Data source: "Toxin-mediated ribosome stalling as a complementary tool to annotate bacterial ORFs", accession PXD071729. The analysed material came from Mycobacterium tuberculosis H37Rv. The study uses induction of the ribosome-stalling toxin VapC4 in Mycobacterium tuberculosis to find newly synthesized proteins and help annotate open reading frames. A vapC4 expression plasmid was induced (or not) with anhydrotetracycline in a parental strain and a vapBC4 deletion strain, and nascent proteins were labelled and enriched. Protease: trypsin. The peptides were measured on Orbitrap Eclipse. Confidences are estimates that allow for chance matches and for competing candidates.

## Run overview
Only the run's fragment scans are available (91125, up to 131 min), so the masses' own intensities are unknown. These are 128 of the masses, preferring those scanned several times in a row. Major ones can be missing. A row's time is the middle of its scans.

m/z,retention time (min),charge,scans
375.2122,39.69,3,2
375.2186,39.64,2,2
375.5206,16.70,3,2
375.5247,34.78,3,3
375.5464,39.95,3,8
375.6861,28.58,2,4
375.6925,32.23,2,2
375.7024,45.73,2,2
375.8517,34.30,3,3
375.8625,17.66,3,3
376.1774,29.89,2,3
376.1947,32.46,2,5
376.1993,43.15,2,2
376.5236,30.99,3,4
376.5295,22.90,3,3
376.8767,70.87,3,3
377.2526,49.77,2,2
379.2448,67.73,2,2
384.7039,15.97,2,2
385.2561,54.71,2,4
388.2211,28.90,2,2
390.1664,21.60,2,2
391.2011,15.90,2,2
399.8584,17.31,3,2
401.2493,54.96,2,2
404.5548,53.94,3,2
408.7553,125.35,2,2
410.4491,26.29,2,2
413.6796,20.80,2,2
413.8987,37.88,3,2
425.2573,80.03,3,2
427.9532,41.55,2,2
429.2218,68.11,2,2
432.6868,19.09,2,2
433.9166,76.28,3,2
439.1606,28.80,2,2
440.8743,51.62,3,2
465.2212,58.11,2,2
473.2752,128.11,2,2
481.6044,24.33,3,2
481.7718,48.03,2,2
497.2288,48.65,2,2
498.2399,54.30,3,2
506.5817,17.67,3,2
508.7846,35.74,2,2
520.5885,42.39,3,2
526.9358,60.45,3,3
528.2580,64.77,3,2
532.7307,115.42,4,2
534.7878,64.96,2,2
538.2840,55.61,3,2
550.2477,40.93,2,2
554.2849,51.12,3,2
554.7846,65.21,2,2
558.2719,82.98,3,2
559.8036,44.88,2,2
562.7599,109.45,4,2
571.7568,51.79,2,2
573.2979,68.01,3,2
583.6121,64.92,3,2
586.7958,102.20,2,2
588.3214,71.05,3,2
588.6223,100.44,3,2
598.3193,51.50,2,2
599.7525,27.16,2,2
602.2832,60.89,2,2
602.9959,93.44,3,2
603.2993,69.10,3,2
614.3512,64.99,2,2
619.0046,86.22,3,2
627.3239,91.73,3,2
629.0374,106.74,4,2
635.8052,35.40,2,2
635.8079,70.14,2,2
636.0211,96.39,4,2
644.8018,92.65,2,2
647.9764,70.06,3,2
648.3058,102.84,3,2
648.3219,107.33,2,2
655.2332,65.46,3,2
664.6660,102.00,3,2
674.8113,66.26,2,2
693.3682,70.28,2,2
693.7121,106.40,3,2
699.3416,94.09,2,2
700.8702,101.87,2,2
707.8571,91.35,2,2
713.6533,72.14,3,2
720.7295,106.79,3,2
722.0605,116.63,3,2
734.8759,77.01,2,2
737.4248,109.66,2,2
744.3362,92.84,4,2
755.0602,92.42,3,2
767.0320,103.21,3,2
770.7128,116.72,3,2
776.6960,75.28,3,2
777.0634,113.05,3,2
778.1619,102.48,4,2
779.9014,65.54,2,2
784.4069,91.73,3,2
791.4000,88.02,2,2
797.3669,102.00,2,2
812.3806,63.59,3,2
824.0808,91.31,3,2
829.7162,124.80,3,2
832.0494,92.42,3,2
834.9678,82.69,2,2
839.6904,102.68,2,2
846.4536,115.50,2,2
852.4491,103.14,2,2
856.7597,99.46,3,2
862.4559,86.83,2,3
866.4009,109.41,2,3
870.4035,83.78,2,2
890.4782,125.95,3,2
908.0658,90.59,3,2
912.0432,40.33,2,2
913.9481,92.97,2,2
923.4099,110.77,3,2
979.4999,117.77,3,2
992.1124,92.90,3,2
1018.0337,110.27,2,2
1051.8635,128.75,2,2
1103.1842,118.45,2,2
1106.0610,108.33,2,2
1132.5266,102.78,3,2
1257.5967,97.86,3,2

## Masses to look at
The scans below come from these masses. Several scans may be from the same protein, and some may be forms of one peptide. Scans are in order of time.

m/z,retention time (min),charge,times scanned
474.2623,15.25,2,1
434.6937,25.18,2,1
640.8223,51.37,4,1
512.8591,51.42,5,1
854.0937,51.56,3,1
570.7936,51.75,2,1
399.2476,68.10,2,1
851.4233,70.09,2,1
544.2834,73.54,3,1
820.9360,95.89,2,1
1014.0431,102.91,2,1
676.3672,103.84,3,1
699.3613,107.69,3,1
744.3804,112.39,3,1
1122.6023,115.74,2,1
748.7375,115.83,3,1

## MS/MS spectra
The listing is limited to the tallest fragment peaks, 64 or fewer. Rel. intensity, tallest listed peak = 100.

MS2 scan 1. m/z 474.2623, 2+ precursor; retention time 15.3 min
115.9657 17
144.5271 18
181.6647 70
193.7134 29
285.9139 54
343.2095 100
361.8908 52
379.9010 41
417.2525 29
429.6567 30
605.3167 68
Interpreted peaks: 343.2095 (y3 +PAR), 605.3167 (b5)
ID: RPVHDPAR (60%)

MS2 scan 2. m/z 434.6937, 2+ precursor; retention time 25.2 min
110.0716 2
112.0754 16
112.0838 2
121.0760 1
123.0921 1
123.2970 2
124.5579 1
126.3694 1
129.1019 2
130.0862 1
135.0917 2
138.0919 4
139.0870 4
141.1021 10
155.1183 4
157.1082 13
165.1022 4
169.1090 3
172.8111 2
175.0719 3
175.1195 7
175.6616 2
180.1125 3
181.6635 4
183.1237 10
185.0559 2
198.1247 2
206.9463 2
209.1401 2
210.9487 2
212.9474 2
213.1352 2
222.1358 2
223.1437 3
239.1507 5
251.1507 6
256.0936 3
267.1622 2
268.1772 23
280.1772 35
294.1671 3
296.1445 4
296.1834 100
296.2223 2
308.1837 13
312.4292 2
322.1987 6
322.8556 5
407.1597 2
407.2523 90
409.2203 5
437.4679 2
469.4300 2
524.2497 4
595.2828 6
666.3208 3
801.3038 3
Interpreted peaks: 175.1195 (y1 +R), 409.2203 (y3 +YA), 524.2497 (y4 +D), 595.2828 (y5 +A), 666.3208 (y6 +A), 157.1082 (y1-18), 185.0559 (b2-18), 256.0936 (b3-18), 175.0719 (a2)
ID: DSAADYAR (90%)

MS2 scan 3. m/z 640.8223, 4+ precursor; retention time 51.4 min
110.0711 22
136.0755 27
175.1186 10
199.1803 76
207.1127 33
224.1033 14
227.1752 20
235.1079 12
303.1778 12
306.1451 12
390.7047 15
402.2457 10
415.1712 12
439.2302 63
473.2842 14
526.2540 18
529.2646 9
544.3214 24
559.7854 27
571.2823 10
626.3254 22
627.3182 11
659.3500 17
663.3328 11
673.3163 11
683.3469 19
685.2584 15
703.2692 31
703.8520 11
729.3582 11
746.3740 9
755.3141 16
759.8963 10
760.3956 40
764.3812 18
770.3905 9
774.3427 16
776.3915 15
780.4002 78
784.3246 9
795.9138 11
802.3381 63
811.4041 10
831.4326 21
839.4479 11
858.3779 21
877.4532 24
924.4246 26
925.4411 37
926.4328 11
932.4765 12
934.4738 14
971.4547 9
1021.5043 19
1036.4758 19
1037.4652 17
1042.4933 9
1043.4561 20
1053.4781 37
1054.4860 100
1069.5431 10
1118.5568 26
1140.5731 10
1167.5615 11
Interpreted peaks: 175.1186 (y1 +R), 303.1778 (y2 +Q), 402.2457 (y3 +V), 473.2842 (y4 +A), 544.3214 (y5 +A), 659.3500 (y6 +D), 760.3956 (y7 +T), 831.4326 (y8 +A), 932.4765 (y9 +T), 1069.5431 (y10 +H), 1140.5731 (y11 +A), 759.8963 (y14^2+ +LHQ), 235.1079 (b2 +AY), 306.1451 (b3 +A), 858.3779 (b8), 971.4547 (b9 +I), 1042.4933 (b10 +A), 746.3740 (b14^2+), 207.1127 (a2), 110.0711 (Imm-H), 136.0755 (Imm-Y)
ID: AYAAHSQEIALHQAHTATDAAVQR (99%)

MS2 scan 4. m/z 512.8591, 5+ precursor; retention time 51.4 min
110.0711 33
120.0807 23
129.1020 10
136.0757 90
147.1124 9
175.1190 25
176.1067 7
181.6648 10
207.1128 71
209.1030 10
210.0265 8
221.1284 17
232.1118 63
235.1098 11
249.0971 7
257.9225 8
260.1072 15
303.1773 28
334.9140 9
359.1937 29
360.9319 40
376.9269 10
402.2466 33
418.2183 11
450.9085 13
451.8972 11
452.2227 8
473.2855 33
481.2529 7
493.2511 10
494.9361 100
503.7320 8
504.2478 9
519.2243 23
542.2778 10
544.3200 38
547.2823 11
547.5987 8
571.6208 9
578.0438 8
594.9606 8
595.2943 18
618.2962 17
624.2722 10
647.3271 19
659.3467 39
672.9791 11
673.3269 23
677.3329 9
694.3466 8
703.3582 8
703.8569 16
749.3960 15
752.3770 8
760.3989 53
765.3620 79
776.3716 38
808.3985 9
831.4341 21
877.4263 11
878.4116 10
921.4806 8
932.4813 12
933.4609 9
The same neutral mass as scan 3, in a different charge state and at about the same time. Shared peaks include that scan's y2, y3, y4, y5, y6, y7, y8 and y9.
Interpreted peaks: 175.1190 (y1 +R), 303.1773 (y2 +Q), 402.2466 (y3 +V), 473.2855 (y4 +A), 544.3200 (y5 +A), 659.3467 (y6 +D), 760.3989 (y7 +T), 831.4341 (y8 +A), 932.4813 (y9 +T), 703.3582 (y13^2+), 752.3770 (y21^3+), 235.1098 (b2 +AY), 672.9791 (b19^3+), 694.3466 (y13-18^2+), 207.1128 (a2), 110.0711 (Imm-H), 136.0757 (Imm-Y)
ID: AYAAHSQEIALHQAHTATDAAVQR (99%)

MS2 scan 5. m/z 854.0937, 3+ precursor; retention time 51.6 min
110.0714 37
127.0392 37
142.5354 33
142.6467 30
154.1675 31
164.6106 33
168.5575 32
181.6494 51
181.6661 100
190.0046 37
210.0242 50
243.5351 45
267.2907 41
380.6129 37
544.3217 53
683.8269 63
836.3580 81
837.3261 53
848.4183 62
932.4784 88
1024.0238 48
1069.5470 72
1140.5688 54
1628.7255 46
The same neutral mass as scan 3, in a different charge state and at about the same time. Recurring here: scan 3's y5, y9, y10 and y11.
Interpreted peaks: 544.3217 (y5), 932.4784 (y9), 1069.5470 (y10 +H), 1140.5688 (y11 +A), 1024.0238 (y19^2+), 848.4183 (precursor-17^3+), 110.0714 (Imm-H)
ID: AYAAHSQEIALHQAHTATDAAVQR (60%)

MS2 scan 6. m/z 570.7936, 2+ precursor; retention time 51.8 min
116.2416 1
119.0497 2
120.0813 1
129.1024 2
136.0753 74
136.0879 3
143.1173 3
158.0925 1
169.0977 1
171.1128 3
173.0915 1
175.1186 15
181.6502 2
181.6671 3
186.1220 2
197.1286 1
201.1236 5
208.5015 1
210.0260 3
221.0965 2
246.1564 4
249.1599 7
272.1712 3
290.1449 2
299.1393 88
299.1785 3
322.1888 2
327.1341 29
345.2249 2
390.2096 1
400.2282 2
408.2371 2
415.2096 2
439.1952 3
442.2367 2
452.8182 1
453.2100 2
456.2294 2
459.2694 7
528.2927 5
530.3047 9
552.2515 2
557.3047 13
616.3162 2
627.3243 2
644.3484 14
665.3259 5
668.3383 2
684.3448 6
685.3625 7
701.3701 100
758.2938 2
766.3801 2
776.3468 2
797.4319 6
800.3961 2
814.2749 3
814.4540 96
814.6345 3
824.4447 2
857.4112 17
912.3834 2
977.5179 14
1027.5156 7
Interpreted peaks: 175.1186 (y1 +R), 246.1564 (y2 +A), 345.2249 (y3 +V), 459.2694 (y4 +N), 530.3047 (y5 +A), 644.3484 (y6 +N), 701.3701 (y7 +G), 814.4540 (y8 +I), 977.5179 (y9 +Y), 327.1341 (b2 +YY), 158.0925 (y1-17), 442.2367 (y4-17), 627.3243 (y6-17), 684.3448 (y7-17), 797.4319 (y8-17), 299.1393 (a2), 136.0753 (Imm-Y)
ID: YYIGNANVAR (99%)
Probable co-eluting peptide: IGIGDQPAVDR [z=2] - 171.1128 (b2), 290.1449 (y2), 557.3047 (y5), 685.3625 (y6), 800.3961 (y7), 857.4112 (y8), 1027.5156 (y10)

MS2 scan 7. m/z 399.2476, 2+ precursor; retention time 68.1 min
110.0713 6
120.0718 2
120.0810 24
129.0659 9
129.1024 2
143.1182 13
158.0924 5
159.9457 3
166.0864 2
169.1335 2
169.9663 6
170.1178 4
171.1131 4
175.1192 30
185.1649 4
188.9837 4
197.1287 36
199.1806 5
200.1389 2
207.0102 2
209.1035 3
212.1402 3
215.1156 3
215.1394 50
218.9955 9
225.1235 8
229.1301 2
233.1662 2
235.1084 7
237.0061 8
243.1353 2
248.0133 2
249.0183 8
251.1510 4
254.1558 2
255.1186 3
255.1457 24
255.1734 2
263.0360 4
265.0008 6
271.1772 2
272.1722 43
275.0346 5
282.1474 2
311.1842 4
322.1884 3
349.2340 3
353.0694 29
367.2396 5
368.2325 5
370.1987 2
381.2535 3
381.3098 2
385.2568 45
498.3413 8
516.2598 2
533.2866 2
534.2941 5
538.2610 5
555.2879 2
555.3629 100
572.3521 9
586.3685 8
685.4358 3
Interpreted peaks: 175.1192 (y1 +R), 272.1722 (y2 +P), 385.2568 (y3 +L), 498.3413 (y4 +L), 555.3629 (y5 +G), 243.1353 (b2 +EI), 158.0924 (y1-17), 255.1457 (y2-17), 368.2325 (y3-17), 225.1235 (b2-18), 282.1474 (b3-18), 215.1394 (a2), 143.1182 (internal-IG-28), 171.1131 (internal-IG), 381.2535 (internal-GLLP)
ID: EIGLLPR (75%); alternatively EIGILPR (20%)

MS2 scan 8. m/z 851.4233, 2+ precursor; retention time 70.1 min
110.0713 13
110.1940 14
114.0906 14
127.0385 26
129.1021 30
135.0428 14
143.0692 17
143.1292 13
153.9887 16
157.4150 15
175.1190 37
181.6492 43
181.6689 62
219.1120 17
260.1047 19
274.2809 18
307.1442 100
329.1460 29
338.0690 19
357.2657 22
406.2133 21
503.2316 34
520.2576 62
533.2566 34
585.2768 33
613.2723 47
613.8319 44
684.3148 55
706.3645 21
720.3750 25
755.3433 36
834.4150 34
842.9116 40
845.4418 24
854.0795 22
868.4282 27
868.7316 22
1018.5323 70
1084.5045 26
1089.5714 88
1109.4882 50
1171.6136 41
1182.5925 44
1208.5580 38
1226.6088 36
Interpreted peaks: 307.1442 (y2 +C[Carbamidomethyl]K), 406.2133 (y3 +V), 520.2576 (y4 +N), 720.3750 (y6 +TV), 834.4150 (y7 +N), 1018.5323 (y9 +AL), 1089.5714 (y10 +A), 1226.6088 (y11 +H), 329.1460 (b4), 613.2723 (b6 +FH), 684.3148 (b7 +A), 755.3433 (b8 +A), 868.4282 (b9 +L), 1182.5925 (b12 +NTV), 129.1021 (y1-18), 503.2316 (y4-17), 533.2566 (b11-18^2+), 585.2768 (a6), 842.9116 (precursor-17^2+), 219.1120 (internal-AF), 260.1047 (internal-VC[Carbamidomethyl]), 110.0713 (Imm-H)
ID: GAEAFHAALNTVNVC[Carbamidomethyl]K (99%)

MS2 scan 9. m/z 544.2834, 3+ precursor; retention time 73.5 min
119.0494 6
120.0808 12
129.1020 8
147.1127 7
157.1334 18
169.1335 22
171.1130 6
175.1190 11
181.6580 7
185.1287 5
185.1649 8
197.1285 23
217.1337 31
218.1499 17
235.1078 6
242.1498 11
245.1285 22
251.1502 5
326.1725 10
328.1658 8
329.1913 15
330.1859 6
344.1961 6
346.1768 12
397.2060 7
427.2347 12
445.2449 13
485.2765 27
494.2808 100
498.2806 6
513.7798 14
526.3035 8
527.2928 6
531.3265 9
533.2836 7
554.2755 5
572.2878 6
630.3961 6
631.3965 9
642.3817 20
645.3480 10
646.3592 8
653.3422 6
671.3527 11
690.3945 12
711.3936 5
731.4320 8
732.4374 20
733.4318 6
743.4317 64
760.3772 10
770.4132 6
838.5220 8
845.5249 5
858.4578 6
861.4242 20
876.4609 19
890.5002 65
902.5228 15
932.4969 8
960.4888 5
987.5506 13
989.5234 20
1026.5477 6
Interpreted peaks: 175.1190 (y1 +R), 498.2806 (y4 +SHV), 645.3480 (y5 +F), 760.3772 (y6 +D), 861.4242 (y7 +T), 960.4888 (y8 +V), 251.1502 (b2 +HL), 572.2878 (b5 +YGT), 671.3527 (b6 +V), 770.4132 (b7 +V), 554.2755 (b5-18), 653.3422 (b6-18), 427.2347 (b8-18^2+), 120.0808 (Imm-F)
ID: HLYGTVVTDFSHVR (90%)
Probable co-eluting peptide: VPFTVPVEAK [z=2] - 147.1127 (y1), 197.1285 (b2), 218.1499 (y2), 344.1961 (b3), 445.2449 (b4), 642.3817 (y6), 743.4317 (y7), 890.5002 (y8), 987.5506 (y9)

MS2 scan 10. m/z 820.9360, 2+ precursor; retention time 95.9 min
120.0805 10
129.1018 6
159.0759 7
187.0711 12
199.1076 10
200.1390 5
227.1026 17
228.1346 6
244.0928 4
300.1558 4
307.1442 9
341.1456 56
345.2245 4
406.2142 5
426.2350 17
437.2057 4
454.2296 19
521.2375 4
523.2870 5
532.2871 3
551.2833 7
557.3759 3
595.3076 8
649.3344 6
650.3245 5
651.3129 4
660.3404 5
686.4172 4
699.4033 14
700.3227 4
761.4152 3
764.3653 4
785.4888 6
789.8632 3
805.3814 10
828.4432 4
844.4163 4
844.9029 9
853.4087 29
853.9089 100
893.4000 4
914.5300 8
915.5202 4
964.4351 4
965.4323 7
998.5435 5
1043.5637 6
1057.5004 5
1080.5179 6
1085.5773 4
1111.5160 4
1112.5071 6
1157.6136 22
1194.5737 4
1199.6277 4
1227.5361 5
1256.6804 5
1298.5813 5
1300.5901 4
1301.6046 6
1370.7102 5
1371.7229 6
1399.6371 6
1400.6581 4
Interpreted peaks: none
ID: unidentified
Seems to contain ions of: DAIPENLPPLTADFAEDKDVC[Carbamidomethyl]K [z=3] - 187.0711 (b2), 300.1558 (b3), 307.1442 (y2), 406.2142 (y3), 521.2375 (y4), 649.3344 (y5), 764.3653 (y6), 893.4000 (y7), 964.4351 (y8), 1111.5160 (y9)

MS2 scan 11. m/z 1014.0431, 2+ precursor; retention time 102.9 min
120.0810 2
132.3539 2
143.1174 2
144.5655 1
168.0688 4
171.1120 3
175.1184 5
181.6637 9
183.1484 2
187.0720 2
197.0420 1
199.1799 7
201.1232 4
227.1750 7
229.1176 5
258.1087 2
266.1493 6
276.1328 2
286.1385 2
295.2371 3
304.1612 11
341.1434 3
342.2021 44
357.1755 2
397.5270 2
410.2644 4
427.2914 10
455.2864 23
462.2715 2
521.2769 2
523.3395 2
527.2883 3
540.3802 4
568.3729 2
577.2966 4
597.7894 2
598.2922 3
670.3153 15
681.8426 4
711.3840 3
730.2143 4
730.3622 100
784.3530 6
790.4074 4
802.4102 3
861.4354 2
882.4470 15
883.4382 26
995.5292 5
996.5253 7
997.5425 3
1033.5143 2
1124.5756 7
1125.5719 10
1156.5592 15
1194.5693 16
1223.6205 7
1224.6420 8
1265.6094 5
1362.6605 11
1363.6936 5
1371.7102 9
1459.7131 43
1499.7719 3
Interpreted peaks: 175.1184 (y1 +R), 304.1612 (y2 +E), 670.3153 (y6), 784.3530 (y7 +N), 1194.5693 (y11), 597.7894 (y11^2+), 1265.6094 (y12 +A), 1362.6605 (y13 +P), 681.8426 (y13^2+), 1459.7131 (y14 +P), 730.3622 (y14^2+), 227.1750 (b2 +LL), 342.2021 (b3 +D), 455.2864 (b4 +L), 568.3729 (b5 +L), 199.1799 (a2), 427.2914 (a4), 201.1232 (internal-LD-28), 229.1176 (internal-LD), 266.1493 (internal-PPA), 462.2715 (internal-PPAPV), 577.2966 (internal-PPAPVD)
ID: LLDLLPPAPVDVNPPGDER (99%)
Probable co-eluting peptide: AVVGEAQFVELPTYAFQR [z=2] - 171.1120 (b2), 802.4102 (b8), 882.4470 (y7), 995.5292 (y8), 1124.5756 (y9)

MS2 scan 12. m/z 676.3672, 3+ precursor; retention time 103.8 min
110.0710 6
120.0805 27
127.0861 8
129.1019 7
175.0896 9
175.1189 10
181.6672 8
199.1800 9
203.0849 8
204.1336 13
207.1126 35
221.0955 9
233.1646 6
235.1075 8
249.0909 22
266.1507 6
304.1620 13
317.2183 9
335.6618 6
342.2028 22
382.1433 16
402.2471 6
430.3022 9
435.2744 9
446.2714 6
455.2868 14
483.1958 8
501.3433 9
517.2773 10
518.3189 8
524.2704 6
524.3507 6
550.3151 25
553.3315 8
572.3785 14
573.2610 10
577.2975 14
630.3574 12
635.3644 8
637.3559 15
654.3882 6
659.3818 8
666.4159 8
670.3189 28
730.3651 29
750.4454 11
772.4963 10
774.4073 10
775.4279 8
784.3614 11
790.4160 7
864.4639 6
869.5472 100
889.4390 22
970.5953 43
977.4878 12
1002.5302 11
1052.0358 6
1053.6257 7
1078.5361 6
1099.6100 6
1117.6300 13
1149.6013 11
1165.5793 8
The same neutral mass as scan 11, in a different charge state. Shared peaks include scan 11's b3, b4, y1, y2, y6, y7 and y14^2+.
Interpreted peaks: 175.1189 (y1 +R), 304.1620 (y2 +E), 573.2610 (y5 +PGD), 670.3189 (y6 +P), 335.6618 (y6^2+), 784.3614 (y7 +N), 730.3651 (y14^2+), 342.2028 (b3 +LLD), 455.2868 (b4 +L), 199.1800 (a2)
ID: LLDLLPPAPVDVNPPGDER (90%)

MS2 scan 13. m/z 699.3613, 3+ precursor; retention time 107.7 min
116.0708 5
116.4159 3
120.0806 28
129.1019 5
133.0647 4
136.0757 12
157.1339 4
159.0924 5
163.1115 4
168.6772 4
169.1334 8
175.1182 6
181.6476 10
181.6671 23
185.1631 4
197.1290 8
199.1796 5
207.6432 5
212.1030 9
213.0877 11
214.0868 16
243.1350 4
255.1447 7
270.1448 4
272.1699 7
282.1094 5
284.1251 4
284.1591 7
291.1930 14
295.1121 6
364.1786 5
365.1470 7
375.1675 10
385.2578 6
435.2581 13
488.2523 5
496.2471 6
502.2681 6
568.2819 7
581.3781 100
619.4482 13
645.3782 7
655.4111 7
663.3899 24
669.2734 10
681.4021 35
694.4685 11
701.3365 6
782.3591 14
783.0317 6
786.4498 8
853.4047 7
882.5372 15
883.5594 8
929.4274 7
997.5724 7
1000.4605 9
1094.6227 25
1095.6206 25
Interpreted peaks: 175.1182 (y1 +R), 272.1699 (y2 +P), 385.2578 (y3 +I), 581.3781 (y5 +PV), 291.1930 (y5^2+), 694.4685 (y6 +L), 882.5372 (y8 +ST), 997.5724 (y9 +D), 1094.6227 (y10 +P), 295.1121 (b2 +FM[Oxidation]), 669.2734 (b5 +PNY), 782.3591 (b6 +L), 929.4274 (b7 +F), 1000.4605 (b8 +A), 255.1447 (y2-17), 169.1334 (internal-PV-28), 197.1290 (internal-PV), 212.1030 (internal-PN), 213.0877 (internal-PD), 284.1251 (internal-APD), 375.1675 (internal-PNY), 488.2523 (internal-PNYL), 120.0806 (Imm-F), 136.0757 (Imm-Y), 1095.6206 (y10 isotope)
ID: FM[Oxidation]PNYLFAPDSTLPVIPR picked at isotope +2 (99%)

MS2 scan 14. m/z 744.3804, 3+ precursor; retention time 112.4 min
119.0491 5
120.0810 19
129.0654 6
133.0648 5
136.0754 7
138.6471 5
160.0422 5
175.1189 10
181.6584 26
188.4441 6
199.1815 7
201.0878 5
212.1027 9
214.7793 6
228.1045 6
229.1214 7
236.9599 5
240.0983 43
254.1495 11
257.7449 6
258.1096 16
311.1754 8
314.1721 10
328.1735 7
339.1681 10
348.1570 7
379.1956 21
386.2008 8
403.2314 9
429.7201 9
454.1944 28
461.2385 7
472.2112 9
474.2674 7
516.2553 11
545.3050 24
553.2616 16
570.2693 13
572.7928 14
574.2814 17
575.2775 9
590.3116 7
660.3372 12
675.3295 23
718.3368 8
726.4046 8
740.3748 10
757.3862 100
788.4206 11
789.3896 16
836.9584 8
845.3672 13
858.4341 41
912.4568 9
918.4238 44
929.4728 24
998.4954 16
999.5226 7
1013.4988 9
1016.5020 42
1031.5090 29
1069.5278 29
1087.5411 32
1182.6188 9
Interpreted peaks: 403.2314 (y3 +QQK), 474.2674 (y4 +A), 545.3050 (y5 +A), 660.3372 (y6 +D), 757.3862 (y7 +P), 379.1956 (y7^2+), 858.4341 (y8 +T), 429.7201 (y8^2+), 929.4728 (y9 +A), 1016.5020 (y10 +S), 1087.5411 (y11 +A), 258.1096 (b2 +EQ), 718.3368 (b6), 918.4238 (b8 +AE), 1031.5090 (b9 +L), 386.2008 (y3-17), 229.1214 (y4-17^2+), 998.4954 (y10-18), 1069.5278 (y11-18), 1182.6188 (y12-18), 240.0983 (b2-18), 339.1681 (b3-18), 454.1944 (b4-18), 553.2616 (b5-18), 1013.4988 (b9-18), 201.0878 (internal-AE), 314.1721 (internal-VDV), 348.1570 (internal-FAE), 461.2385 (internal-VDVF), 120.0810 (Imm-F)
ID: EQVDVFAELLASATPDAAQQK (99%)

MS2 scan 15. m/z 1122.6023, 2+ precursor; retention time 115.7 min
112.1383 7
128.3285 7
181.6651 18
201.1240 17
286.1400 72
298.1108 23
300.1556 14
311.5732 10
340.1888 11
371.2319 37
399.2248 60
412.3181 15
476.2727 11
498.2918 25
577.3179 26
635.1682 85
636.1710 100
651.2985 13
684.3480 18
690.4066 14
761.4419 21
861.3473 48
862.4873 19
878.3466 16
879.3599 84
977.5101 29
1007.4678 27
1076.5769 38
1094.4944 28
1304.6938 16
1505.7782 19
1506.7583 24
Interpreted peaks: 476.2727 (y4), 577.3179 (y5 +T), 690.4066 (y6 +L), 761.4419 (y7 +A), 862.4873 (y8 +T), 977.5101 (y9 +D), 1076.5769 (y10 +V), 1304.6938 (y12 +EV), 1505.7782 (y14 +NS), 286.1400 (b3 +VAD), 399.2248 (b4 +L), 498.2918 (b5 +V), 371.2319 (a4), 300.1556 (internal-ADL)
ID: VADLVQLNSEVVDTALTTIDK (99%)

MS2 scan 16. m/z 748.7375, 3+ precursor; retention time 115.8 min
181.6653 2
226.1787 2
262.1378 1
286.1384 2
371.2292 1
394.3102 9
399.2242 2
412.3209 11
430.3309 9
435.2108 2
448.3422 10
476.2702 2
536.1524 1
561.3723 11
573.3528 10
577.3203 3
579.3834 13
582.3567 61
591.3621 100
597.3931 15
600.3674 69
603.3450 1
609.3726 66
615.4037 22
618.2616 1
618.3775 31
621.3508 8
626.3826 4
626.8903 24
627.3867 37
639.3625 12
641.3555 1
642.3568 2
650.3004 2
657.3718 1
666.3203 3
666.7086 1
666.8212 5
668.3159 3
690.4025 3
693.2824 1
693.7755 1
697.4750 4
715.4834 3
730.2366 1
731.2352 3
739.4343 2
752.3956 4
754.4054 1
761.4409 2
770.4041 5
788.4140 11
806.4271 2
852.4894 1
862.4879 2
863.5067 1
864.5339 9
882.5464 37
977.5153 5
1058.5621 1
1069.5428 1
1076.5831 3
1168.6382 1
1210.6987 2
The same neutral mass as scan 15, at another charge and at about the same time. The peaks in common include that scan's b4, y4, y5, y6, y7, y8, y9 and y10.
Interpreted peaks: 262.1378 (y2 +DK), 476.2702 (y4 +TI), 577.3203 (y5 +T), 690.4025 (y6 +L), 761.4409 (y7 +A), 862.4879 (y8 +T), 977.5153 (y9 +D), 1076.5831 (y10 +V), 286.1384 (b3 +VAD), 399.2242 (b4 +L), 739.4343 (b7 +VQL), 1069.5428 (b10 +NSE), 371.2292 (a4)
ID: VADLVQLNSEVVDTALTTIDK (90%)

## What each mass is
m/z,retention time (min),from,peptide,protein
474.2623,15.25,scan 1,RPVHDPAR (uncertain),"fadE4, if the peptide is right"
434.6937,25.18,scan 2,DSAADYAR,Rv3031
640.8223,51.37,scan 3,AYAAHSQEIALHQAHTATDAAVQR,espK
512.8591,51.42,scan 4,AYAAHSQEIALHQAHTATDAAVQR,espK
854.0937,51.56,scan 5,AYAAHSQEIALHQAHTATDAAVQR (uncertain),"espK, if the peptide is right"
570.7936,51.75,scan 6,YYIGNANVAR,fadE4
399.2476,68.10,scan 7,EIGLLPR (I or L uncertain),fadE4
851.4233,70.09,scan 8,GAEAFHAALNTVNVC[Carbamidomethyl]K,fadE4
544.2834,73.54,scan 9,HLYGTVVTDFSHVR,fadE4
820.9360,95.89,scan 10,no label,-
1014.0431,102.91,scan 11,LLDLLPPAPVDVNPPGDER,espK
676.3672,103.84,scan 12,LLDLLPPAPVDVNPPGDER,espK
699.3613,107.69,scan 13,FM[Oxidation]PNYLFAPDSTLPVIPR picked at isotope +2,fadE4
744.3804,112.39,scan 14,EQVDVFAELLASATPDAAQQK,fadE4
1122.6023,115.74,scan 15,VADLVQLNSEVVDTALTTIDK,Rv3031
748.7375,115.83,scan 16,VADLVQLNSEVVDTALTTIDK,Rv3031

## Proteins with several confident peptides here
- Scans 2, 15 and 16: 2 peptides of Probable 1,4-alpha-glucan branching enzyme Rv3031 (Rv3031, P9WQ27). These scans cover residues 410-430 and 470-477 of its 526 residues.
- Scans 3, 4, 11 and 12: 2 peptides of ESX-1 secretion-associated protein EspK (espK, P9WJC1). These scans cover residues 636-654 and 682-705 of its 729 residues. Scan 5 may belong here too.
- Scans 6, 7, 8, 9, 13 and 14: 6 peptides of Probable acyl-CoA dehydrogenase FadE4 (fadE4, P96414). These scans cover residues 164-173, 234-249, 275-288, 365-371, 386-403 and 448-468 of its 568 residues. Scan 1 may belong here too.